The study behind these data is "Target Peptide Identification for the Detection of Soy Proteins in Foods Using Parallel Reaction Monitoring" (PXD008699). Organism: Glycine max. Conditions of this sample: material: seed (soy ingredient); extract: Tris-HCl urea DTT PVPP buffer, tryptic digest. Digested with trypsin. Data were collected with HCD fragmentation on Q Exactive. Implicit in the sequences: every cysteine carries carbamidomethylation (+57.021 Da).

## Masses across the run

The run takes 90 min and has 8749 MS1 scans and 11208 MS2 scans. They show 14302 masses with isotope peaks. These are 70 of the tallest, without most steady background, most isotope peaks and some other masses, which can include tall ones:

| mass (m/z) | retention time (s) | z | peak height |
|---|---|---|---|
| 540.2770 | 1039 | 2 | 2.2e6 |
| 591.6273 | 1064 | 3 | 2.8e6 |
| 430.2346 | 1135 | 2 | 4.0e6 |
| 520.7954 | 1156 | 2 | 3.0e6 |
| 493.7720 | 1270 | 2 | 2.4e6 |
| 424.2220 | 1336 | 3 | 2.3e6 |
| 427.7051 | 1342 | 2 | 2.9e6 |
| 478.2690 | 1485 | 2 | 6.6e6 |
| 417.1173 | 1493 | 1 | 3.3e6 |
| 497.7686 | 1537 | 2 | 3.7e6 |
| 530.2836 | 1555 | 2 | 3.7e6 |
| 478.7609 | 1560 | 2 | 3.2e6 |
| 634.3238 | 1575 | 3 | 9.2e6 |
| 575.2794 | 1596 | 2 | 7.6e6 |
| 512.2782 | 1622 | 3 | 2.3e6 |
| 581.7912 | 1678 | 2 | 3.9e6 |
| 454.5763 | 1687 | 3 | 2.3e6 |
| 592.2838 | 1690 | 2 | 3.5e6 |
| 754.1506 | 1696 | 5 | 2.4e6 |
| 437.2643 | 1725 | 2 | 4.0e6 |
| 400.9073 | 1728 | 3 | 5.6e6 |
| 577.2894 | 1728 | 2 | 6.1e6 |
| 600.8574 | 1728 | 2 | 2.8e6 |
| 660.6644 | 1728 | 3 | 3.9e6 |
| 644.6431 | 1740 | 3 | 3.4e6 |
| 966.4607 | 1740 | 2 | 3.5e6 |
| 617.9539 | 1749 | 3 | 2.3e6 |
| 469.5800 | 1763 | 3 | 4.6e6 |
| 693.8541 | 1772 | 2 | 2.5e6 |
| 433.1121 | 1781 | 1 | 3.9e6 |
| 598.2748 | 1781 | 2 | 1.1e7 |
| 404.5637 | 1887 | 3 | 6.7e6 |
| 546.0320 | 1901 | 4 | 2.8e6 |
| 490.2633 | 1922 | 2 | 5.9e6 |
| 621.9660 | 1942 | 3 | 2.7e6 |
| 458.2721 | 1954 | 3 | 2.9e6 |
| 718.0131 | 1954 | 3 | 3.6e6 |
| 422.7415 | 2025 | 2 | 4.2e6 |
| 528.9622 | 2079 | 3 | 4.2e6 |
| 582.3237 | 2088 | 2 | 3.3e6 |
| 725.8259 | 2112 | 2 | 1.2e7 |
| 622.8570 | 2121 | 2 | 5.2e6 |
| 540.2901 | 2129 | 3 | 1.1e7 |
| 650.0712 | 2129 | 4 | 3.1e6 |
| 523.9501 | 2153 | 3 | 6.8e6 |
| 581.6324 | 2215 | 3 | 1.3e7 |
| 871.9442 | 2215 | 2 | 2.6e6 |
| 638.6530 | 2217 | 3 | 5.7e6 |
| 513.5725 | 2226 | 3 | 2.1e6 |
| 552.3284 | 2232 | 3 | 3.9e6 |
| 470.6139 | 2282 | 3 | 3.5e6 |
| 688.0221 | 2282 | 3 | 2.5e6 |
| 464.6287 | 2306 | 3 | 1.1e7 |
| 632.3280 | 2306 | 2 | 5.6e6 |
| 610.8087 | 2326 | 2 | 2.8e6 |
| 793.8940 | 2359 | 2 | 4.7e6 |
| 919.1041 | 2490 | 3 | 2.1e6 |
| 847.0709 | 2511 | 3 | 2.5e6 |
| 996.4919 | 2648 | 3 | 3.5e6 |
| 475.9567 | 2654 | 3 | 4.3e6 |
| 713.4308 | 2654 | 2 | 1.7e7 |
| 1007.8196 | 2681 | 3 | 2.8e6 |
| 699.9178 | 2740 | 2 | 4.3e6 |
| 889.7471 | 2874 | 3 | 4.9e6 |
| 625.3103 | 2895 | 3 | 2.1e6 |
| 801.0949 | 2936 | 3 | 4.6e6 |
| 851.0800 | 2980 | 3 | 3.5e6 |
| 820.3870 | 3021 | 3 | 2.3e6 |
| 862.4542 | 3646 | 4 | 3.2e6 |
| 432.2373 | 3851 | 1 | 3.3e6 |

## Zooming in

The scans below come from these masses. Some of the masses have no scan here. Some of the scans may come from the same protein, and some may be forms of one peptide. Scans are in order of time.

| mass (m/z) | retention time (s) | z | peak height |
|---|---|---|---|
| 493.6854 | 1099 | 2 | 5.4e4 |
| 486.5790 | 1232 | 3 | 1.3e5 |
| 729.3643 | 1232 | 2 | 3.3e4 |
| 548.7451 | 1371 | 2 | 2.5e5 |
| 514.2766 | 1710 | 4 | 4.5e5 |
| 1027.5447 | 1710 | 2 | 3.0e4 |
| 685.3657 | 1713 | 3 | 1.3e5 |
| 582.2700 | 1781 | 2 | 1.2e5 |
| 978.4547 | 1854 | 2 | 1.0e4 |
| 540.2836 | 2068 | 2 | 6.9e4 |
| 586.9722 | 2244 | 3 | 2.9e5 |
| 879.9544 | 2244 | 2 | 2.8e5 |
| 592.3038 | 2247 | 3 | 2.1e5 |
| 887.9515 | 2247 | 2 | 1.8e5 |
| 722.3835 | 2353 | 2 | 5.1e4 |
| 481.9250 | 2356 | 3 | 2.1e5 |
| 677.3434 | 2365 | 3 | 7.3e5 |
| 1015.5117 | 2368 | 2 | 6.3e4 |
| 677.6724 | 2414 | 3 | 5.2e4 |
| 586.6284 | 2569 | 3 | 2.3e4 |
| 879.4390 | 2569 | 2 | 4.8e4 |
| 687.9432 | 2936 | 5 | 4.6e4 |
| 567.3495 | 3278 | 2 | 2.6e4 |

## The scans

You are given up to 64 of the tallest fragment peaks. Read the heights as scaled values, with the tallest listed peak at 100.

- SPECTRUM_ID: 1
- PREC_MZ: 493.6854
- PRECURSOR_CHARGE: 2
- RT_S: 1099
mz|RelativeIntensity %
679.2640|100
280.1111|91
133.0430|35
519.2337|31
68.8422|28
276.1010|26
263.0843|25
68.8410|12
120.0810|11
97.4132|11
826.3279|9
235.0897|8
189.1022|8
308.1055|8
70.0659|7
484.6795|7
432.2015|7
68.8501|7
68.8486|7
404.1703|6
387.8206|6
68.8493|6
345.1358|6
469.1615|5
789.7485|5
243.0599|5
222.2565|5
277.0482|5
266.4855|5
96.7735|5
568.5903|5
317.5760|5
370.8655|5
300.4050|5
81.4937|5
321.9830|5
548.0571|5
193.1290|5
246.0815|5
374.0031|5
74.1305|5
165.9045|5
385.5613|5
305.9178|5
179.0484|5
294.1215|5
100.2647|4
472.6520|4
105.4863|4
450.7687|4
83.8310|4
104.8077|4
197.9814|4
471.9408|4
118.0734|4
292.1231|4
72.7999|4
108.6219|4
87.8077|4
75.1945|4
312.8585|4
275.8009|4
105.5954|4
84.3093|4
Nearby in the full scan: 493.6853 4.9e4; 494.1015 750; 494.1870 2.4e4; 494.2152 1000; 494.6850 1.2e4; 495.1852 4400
Proposed peptide: CFCSRPC (confidence 0.99)
From: Knottins-like domain-containing protein (LOC100306228, I1K554)
Assigned peaks: imm. P (70.0659), imm. F (120.0810), a1 (133.0430), y1 (179.0484), y2 (276.1010), a2 (280.1111), b2 (308.1055), int. CSR (404.1703), y3 (432.2015), precursor-H2O²⁺ (484.6795), y4 (519.2337), y5 (679.2640), y6 (826.3279)

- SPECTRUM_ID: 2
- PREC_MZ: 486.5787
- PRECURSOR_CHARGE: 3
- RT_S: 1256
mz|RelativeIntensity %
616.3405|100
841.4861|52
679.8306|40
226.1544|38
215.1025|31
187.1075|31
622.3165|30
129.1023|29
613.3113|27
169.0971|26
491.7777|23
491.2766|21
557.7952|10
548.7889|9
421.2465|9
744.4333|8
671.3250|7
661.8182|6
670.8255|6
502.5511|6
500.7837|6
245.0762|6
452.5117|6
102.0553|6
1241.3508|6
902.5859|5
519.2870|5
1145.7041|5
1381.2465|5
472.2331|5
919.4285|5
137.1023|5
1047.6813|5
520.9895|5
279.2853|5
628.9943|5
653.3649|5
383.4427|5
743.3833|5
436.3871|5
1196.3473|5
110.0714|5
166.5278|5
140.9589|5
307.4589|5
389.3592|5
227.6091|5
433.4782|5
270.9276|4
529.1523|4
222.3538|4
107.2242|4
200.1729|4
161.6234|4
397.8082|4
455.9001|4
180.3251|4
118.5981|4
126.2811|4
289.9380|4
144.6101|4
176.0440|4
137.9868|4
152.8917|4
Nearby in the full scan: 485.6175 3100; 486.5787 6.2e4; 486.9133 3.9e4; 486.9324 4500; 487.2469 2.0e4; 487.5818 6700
Proposed peptide: VDEN[+0.9840]GTPKPSSLGR (confidence 0.90)
From: Lectin (LE1, P05046)
Assigned peaks: imm. E (102.0553), a2 (187.1075), b2 (215.1025), int. PK (226.1544), int. DE (245.0762), y8²⁺ (421.2465), y10-H2O²⁺ (491.2766), y10-H2O²⁺ isotope (491.7777), y5 (519.2870), y11-H2O²⁺ (548.7889), y11²⁺ (557.7952), y12-H2O²⁺ (613.3113), y6 (616.3405), y12²⁺ (622.3165), y13-H2O²⁺ (670.8255), y13-H2O²⁺ isotope (671.3250), y13²⁺ (679.8306), y7 (744.4333), y8 (841.4861)

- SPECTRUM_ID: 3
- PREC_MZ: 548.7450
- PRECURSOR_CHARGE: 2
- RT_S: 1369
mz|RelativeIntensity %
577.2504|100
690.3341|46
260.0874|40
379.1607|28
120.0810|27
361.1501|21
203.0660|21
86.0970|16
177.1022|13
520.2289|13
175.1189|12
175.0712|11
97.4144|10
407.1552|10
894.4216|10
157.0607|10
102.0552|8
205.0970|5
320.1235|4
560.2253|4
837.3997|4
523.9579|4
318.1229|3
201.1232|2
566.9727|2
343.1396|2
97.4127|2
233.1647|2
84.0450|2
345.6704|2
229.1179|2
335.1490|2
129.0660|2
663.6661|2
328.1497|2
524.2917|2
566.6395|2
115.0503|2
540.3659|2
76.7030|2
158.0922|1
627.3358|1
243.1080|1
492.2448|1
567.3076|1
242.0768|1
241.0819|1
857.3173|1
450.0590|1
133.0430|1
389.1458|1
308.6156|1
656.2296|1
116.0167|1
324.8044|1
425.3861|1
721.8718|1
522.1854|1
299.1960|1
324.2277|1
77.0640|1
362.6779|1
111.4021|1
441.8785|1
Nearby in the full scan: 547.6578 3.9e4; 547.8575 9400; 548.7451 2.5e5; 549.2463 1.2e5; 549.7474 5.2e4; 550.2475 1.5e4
Proposed peptide: SDGFIGGQCR (confidence 0.99)
From: Knottins-like domain-containing protein (LOC100306228, I1K554)
Assigned peaks: imm. Q-NH3 (84.0450), imm. L/I (86.0970), int. GG (115.0503), imm. F (120.0810), imm. C(cam) (133.0430), y1-NH3 (158.0922), a2 (175.0712), y1 (175.1189), int. GF-CO (177.1022), b2 (203.0660), int. GF (205.0970), b3-H2O (242.0768), int. GGQ (243.1080), b3 (260.0874), y2-NH3 (318.1229), int. DGF (320.1235), y2 (335.1490), y6²⁺ (345.6704), a4 (379.1607), b4-H2O (389.1458), b4 (407.1552), y4 (520.2289), y5-NH3 (560.2253), y6 (690.3341), y7 (837.3997), y8 (894.4216)

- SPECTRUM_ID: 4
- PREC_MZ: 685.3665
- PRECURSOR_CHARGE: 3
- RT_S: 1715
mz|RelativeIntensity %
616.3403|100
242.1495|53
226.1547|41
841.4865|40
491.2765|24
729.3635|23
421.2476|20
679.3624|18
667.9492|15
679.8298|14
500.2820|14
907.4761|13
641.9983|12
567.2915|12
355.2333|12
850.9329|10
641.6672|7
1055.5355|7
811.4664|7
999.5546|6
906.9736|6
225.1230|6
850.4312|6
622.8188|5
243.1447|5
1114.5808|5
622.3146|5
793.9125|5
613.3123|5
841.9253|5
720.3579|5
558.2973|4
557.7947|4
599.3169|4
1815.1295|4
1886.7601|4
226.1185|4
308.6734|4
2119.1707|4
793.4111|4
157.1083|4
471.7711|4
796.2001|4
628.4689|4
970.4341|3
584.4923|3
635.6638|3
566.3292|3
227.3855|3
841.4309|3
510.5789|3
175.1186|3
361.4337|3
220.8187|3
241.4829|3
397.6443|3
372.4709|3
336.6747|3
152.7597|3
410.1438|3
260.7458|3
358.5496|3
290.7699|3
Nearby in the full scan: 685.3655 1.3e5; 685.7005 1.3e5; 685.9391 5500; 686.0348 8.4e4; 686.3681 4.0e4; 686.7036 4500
Against scan 2, the neutral mass is about 596.36 Da heavier. The peaks in common include scan 2's y6, y8, y8²⁺, y11²⁺, y12²⁺ and y13²⁺. Moved by the same mass: that scan's b2 to 811.4664 (b7 here).
Proposed peptide: LQLNKVDEN[+0.9840]GTPKPSSLGR (confidence 0.99)
From: Lectin (LE1, P05046)
Assigned peaks: y1-H2O (157.1083), y1 (175.1186), b2-NH3 (225.1230), int. PK (226.1547), b2 (242.1495), int. NK (243.1447), y6²⁺ (308.6734), b3 (355.2333), y8²⁺ (421.2476), y9²⁺ (471.7711), y10-H2O²⁺ (491.2765), y10²⁺ (500.2820), y11²⁺ (557.7947), y11²⁺ isotope (558.2973), y16³⁺ (567.2915), y6-NH3 (599.3169), y12-H2O²⁺ (613.3123), y6 (616.3403), y12²⁺ (622.3146), y12²⁺ isotope (622.8188), precursor-H2O³⁺ (679.3624), y13²⁺ (679.8298), y14-H2O²⁺ (720.3579), y14²⁺ (729.3635), y15²⁺ (793.4111), y15²⁺ isotope (793.9125), b7 (811.4664), y16-H2O²⁺ (841.4309), y8 (841.4865), y16-NH3²⁺ (841.9253), y16²⁺ (850.4312), y16²⁺ isotope (850.9329), y17²⁺ (906.9736), y10 (999.5546), b9 (1055.5355), y11 (1114.5808)

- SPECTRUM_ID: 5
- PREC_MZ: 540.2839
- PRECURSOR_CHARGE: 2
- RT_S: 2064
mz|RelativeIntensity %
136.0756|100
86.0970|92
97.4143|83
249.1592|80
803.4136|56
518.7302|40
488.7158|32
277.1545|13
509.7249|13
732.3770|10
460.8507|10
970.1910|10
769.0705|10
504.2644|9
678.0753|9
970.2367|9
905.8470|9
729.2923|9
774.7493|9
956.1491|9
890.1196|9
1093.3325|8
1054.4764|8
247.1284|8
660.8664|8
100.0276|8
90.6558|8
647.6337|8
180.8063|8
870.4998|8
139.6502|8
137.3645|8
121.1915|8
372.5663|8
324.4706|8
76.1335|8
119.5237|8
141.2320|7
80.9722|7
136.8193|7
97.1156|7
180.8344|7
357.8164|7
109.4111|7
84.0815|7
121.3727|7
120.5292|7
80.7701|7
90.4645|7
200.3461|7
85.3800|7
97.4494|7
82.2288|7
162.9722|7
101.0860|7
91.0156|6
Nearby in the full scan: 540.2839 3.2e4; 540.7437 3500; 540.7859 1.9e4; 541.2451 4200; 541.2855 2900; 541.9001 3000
Proposed peptide: LYALDDELK (confidence 0.90)
From: Phosphatidylethanolamine-binding protein (LOC100798067, I1J7G5)
Assigned peaks: imm. K-NH3 (84.0815), imm. L/I (86.0970), imm. Y (136.0756), a2 (249.1592), b2 (277.1545), y4 (504.2644), y6 (732.3770), y7 (803.4136)

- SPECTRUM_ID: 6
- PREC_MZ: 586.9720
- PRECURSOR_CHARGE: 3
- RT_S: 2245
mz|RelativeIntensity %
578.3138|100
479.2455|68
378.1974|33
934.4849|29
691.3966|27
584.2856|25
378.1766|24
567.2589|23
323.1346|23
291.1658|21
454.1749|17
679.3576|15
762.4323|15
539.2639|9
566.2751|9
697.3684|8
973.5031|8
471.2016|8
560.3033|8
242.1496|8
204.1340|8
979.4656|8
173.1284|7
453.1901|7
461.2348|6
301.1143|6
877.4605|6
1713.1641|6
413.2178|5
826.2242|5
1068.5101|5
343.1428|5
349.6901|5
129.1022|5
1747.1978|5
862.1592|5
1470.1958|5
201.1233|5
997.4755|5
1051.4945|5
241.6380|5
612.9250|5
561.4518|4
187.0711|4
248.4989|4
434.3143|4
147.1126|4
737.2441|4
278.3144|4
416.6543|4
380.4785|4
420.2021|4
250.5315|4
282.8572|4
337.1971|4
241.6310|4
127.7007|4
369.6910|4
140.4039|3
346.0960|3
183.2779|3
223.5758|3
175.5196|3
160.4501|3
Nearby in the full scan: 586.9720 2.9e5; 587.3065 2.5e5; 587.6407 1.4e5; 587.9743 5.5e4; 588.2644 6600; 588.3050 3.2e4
Proposed peptide: QPNMILQGDAIVTSSGK (confidence 0.99)
From: Lectin (LE1, P05046)
Assigned peaks: y1-H2O (129.1022), y1 (147.1126), int. VT-CO (173.1284), int. DA (187.0711), int. VT (201.1233), y2 (204.1340), int. LQ (242.1496), y3 (291.1658), int. QGD (301.1143), b3-NH3 (323.1346), y7-H2O²⁺ (337.1971), int. PNM (343.1428), y4 (378.1974), b4-H2O (453.1901), b4-NH3 (454.1749), y5-H2O (461.2348), b4 (471.2016), y5 (479.2455), y6-H2O (560.3033), b5-H2O (566.2751), b5-NH3 (567.2589), y6 (578.3138), b5 (584.2856), b6-H2O (679.3576), y7 (691.3966), b6 (697.3684), y8 (762.4323), y9 (877.4605), y10 (934.4849), b9-H2O (979.4656), b9 (997.4755), b10-NH3 (1051.4945), b10 (1068.5101)

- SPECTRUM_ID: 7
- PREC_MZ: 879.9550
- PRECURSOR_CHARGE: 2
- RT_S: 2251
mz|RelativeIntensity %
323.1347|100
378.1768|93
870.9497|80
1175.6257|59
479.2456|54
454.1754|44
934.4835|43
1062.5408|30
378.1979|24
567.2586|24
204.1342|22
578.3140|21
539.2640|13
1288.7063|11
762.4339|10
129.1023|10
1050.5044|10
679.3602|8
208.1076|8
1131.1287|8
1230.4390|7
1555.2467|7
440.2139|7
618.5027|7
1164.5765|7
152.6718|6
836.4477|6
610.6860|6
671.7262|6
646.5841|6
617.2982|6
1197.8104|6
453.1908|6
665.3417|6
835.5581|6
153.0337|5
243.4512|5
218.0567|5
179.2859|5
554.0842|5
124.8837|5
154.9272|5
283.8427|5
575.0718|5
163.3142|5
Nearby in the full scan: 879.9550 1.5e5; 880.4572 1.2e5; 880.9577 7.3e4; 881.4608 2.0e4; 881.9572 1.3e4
Same neutral mass as scan 6, at another charge and at about the same time. The peaks in common include scan 6's y2, y4, y5, y6, y8 and y10.
Proposed peptide: QPNMILQGDAIVTSSGK (confidence 0.99)
From: Lectin (LE1, P05046)
Assigned peaks: y1-H2O (129.1023), y2 (204.1342), b2-H2O (208.1076), b3-NH3 (323.1347), y4 (378.1979), b4-H2O (453.1908), b4-NH3 (454.1754), y5 (479.2456), b5-NH3 (567.2586), y6 (578.3140), b6-H2O (679.3602), y8 (762.4339), precursor-H2O²⁺ (870.9497), y10 (934.4835), b10-H2O (1050.5044), y11 (1062.5408), b11-NH3 (1164.5765), y12 (1175.6257), y13 (1288.7063)

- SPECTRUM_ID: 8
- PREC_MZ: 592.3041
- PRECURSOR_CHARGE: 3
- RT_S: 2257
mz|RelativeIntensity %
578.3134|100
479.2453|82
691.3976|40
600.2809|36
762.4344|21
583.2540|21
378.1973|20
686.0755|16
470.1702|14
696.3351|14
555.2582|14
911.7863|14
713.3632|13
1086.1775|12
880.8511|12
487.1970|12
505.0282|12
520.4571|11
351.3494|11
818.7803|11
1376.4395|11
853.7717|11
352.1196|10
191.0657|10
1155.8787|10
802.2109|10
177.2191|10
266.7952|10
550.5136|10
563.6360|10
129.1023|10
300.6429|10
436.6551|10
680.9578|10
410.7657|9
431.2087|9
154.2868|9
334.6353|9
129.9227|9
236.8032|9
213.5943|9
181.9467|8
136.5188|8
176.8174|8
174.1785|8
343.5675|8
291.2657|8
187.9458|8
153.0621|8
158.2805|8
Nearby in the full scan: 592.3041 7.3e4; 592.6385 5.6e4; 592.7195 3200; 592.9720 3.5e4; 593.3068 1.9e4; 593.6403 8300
Relative to scan 7, this peptide measures about 16.00 Da heavier. Shared peaks include scan 7's y4, y5, y6 and y8.
Proposed peptide: QPNM[+15.9949]ILQGDAIVTSSGK (confidence 0.99)
From: Lectin (LE1, P05046)
Assigned peaks: y1-H2O (129.1023), y4 (378.1973), b4-NH3 (470.1702), y5 (479.2453), b4 (487.1970), y6 (578.3134), b5-NH3 (583.2540), b5 (600.2809), y7 (691.3976), b6-NH3 (696.3351), b6 (713.3632), y8 (762.4344)

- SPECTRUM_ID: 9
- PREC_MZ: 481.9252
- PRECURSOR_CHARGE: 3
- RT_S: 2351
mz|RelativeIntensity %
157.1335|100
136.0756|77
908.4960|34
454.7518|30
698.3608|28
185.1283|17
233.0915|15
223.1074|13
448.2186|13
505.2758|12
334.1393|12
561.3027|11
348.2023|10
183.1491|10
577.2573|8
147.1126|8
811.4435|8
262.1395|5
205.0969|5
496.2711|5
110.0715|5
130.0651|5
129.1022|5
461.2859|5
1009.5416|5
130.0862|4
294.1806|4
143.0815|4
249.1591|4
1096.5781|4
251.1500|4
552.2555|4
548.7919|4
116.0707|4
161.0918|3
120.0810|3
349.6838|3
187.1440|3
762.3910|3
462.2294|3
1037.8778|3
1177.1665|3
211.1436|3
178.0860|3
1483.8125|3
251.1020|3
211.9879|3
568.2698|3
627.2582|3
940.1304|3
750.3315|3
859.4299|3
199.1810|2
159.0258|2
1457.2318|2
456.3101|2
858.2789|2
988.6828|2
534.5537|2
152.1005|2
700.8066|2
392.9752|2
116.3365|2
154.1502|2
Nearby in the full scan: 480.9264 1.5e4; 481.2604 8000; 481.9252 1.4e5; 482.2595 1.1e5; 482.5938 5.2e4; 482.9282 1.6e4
Proposed peptide: ALYSTPIHIWDK (confidence 0.99)
From: Lectin (LE1, P05046)
Assigned peaks: imm. H (110.0715), y1-H2O (129.1022), y1-NH3 (130.0862), imm. Y (136.0756), y1 (147.1126), a2 (157.1335), int. PI-CO (183.1491), b2 (185.1283), int. PI (211.1436), int. YS-CO (223.1074), int. YS-H2O (233.0915), int. YS (251.1020), int. IH (251.1500), y2 (262.1395), int. PIH (348.2023), y5²⁺ (349.6838), y3 (448.2186), y7²⁺ (454.7518), int. PIHI (461.2859), y8-H2O²⁺ (496.2711), y8²⁺ (505.2758), y9²⁺ (548.7919), int. HIWD (552.2555), y4 (561.3027), y5 (698.3608), int. PIHIWD (762.3910), y6 (811.4435), y7 (908.4960), y8 (1009.5416), y9 (1096.5781)

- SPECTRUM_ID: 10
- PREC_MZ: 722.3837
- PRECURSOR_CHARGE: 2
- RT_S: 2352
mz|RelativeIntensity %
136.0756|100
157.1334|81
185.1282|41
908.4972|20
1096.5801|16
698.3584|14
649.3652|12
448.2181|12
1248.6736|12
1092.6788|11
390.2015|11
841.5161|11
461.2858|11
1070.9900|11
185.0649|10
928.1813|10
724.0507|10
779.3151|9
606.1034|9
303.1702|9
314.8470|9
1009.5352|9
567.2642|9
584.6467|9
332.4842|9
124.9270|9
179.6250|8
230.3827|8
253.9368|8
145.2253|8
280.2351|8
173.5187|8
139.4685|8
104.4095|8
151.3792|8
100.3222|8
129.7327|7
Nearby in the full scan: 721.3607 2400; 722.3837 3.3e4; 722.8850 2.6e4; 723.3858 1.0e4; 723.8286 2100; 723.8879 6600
Same neutral mass as scan 9, in a different charge state and at about the same time. Shared peaks include scan 9's b2, y3, y5, y7, y8 and y9.
Proposed peptide: ALYSTPIHIWDK (confidence 0.99)
From: Lectin (LE1, P05046)
Assigned peaks: imm. Y (136.0756), a2 (157.1334), b2 (185.1282), y3 (448.2181), int. PIHI (461.2858), y5 (698.3584), y7 (908.4972), y8 (1009.5352), y9 (1096.5801)

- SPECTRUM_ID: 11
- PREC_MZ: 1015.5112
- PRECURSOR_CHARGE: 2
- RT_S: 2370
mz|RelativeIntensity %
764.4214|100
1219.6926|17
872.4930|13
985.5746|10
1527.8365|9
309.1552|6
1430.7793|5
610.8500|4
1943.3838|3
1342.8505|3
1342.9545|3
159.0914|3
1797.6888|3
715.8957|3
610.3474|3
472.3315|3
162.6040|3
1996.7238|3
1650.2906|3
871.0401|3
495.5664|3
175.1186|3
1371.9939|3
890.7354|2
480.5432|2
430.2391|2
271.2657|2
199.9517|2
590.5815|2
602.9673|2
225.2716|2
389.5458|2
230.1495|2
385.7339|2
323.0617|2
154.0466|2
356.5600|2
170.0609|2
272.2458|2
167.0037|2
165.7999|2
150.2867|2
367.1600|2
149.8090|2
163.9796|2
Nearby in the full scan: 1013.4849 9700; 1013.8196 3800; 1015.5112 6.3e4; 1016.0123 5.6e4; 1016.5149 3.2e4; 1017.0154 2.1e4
Proposed peptide: NSWDPPNPHIGINVNSIR (confidence 0.90)
From: Lectin (LE1, P05046)
Assigned peaks: imm. W (159.0914), y1 (175.1186), int. PPN (309.1552), y11²⁺ (610.3474), y11²⁺ isotope (610.8500), y13²⁺ (715.8957), y14²⁺ (764.4214), y8 (872.4930), y9 (985.5746), y11 (1219.6926), y13 (1430.7793), y14 (1527.8365)

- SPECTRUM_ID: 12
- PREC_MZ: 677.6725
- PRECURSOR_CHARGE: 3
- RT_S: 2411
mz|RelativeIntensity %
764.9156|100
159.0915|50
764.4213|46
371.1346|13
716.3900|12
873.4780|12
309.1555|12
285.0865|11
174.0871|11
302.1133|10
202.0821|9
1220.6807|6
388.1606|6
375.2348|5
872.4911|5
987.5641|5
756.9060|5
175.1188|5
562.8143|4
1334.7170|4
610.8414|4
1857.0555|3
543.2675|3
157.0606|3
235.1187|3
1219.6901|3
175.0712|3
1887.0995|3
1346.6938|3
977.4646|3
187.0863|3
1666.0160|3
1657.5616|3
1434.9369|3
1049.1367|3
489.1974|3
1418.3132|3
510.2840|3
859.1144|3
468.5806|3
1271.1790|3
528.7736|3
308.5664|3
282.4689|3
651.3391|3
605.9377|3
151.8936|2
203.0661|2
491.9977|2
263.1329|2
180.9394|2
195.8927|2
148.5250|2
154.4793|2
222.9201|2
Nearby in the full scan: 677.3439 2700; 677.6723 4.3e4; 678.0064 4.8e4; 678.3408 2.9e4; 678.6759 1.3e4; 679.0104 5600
Against scan 11, this peptide measures about 0.99 Da heavier. The peaks in common include that scan's y1. Moved by the same mass, divided by the ion's charge: scan 11's y8 to 873.4780, y11 to 1220.6807, y11²⁺ to 610.8414, y13²⁺ to 716.3900, y14²⁺ to 764.9156.
Proposed peptide: NSWDPPNPHIGINVN[+0.9840]SIR (confidence 0.60) or NSWDPPNPHIGIN[+0.9840]VNSIR (confidence 0.35)
The peaks do not settle the modification site.
From: Lectin (LE1, P05046)
Assigned peaks (best match): imm. W (159.0915), a2 (174.0871), int. N[+0.9840]S-CO (175.0712), y1 (175.1188), b2 (202.0821), int. N[+0.9840]S (203.0661), int. PH (235.1187), int. WD (302.1133), int. PPN (309.1555), b3-NH3 (371.1346), y3 (375.2348), b3 (388.1606), int. PPNPH (543.2675), y11²⁺ (610.8414), y13²⁺ (716.3900), y14²⁺ (764.9156), y8 (873.4780), y11 (1220.6807), y12 (1334.7170)

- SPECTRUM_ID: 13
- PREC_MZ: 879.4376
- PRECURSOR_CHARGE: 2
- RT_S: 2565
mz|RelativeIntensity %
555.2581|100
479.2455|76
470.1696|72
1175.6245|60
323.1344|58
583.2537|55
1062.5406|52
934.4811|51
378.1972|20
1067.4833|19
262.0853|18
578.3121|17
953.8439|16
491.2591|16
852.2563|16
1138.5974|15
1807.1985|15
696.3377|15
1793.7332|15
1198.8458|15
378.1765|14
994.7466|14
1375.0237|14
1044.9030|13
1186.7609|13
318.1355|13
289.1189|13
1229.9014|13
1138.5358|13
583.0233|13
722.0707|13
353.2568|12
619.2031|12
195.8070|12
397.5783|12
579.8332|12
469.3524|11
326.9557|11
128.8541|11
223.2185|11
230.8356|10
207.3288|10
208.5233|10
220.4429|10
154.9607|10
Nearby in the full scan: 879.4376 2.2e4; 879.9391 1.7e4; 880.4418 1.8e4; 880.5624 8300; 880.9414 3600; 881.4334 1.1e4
Relative to scan 8, the neutral mass is about 17.03 Da lighter. Recurring here: scan 8's y4, y5 and y6. Shifted by that mass: that scan's b4 to 470.1696, b5 to 583.2537, b6 to 696.3377.
Proposed peptide: [-17.0265]-QPNM[+15.9949]ILQGDAIVTSSGK (confidence 0.99)
From: Lectin (LE1, P05046)
Assigned peaks: int. NM[+15.9949] (262.0853), b3 (323.1344), y4 (378.1972), b4 (470.1696), y5 (479.2455), a5 (555.2581), y6 (578.3121), b5 (583.2537), b6 (696.3377), y10 (934.4811), y11 (1062.5406), b10 (1067.4833), y12 (1175.6245)

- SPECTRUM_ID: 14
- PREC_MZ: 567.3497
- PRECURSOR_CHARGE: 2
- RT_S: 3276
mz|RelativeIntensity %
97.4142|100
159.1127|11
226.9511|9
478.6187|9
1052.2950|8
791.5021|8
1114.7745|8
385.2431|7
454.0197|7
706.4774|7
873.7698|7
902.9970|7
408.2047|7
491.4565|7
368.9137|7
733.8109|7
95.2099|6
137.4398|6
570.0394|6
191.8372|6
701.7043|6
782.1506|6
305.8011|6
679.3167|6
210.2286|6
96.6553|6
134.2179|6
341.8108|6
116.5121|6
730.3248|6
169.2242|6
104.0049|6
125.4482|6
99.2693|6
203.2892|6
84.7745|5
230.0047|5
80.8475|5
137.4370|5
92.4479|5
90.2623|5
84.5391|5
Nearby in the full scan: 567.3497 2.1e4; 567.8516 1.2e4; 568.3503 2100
Proposed peptide: VSGVSLLALFK (confidence 0.60)
From: 40S ribosomal protein S23 (LOC100306064, I1L8S1), if the peptide is right
Assigned peaks: a2 (159.1127), y7 (791.5021)

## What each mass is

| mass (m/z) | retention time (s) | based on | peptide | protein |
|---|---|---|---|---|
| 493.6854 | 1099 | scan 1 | CFCSRPC | Knottins-like domain-containing protein (I1K554) |
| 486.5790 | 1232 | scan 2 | VDEN[+0.9840]GTPKPSSLGR | LE1 |
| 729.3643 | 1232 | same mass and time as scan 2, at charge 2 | VDEN[+0.9840]GTPKPSSLGR | LE1 |
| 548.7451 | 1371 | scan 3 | SDGFIGGQCR | Knottins-like domain-containing protein (I1K554) |
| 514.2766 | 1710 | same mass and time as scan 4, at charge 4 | LQLNKVDEN[+0.9840]GTPKPSSLGR | LE1 |
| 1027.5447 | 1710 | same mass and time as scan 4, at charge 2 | LQLNKVDEN[+0.9840]GTPKPSSLGR | LE1 |
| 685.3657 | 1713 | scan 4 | LQLNKVDEN[+0.9840]GTPKPSSLGR | LE1 |
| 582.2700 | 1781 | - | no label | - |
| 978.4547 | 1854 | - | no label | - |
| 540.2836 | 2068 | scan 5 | LYALDDELK | Phosphatidylethanolamine-binding protein (I1J7G5) |
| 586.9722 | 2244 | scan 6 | QPNMILQGDAIVTSSGK | LE1 |
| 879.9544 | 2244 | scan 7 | QPNMILQGDAIVTSSGK | LE1 |
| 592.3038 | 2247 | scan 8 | QPNM[+15.9949]ILQGDAIVTSSGK | LE1 |
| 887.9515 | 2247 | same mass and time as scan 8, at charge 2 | QPNM[+15.9949]ILQGDAIVTSSGK | LE1 |
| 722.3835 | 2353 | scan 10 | ALYSTPIHIWDK | LE1 |
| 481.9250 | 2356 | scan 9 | ALYSTPIHIWDK | LE1 |
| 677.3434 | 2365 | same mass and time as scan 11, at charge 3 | NSWDPPNPHIGINVNSIR | LE1 |
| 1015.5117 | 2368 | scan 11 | NSWDPPNPHIGINVNSIR | LE1 |
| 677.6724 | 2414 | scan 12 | NSWDPPNPHIGINVN[+0.9840]SIR (site uncertain) | LE1 |
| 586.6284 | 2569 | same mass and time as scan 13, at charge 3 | [-17.0265]-QPNM[+15.9949]ILQGDAIVTSSGK | LE1 |
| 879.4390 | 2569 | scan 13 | [-17.0265]-QPNM[+15.9949]ILQGDAIVTSSGK | LE1 |
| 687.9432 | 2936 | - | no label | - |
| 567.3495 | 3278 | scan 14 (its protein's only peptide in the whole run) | VSGVSLLALFK (uncertain) | 40S ribosomal protein S23 (I1L8S1), if the peptide is right (rests on one peptide) |

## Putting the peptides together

- Scans 1 and 3: 2 peptides of Knottins-like domain-containing protein (LOC100306228, I1K554). These scans cover residues 53-62 and 68-74 of its 74 residues.
- Scans 2, 4, 6, 7, 8, 9, 10, 11, 12 and 13: 5 peptides of Lectin (LE1, P05046). These scans cover residues 47-94 and 162-179 of its 285 residues.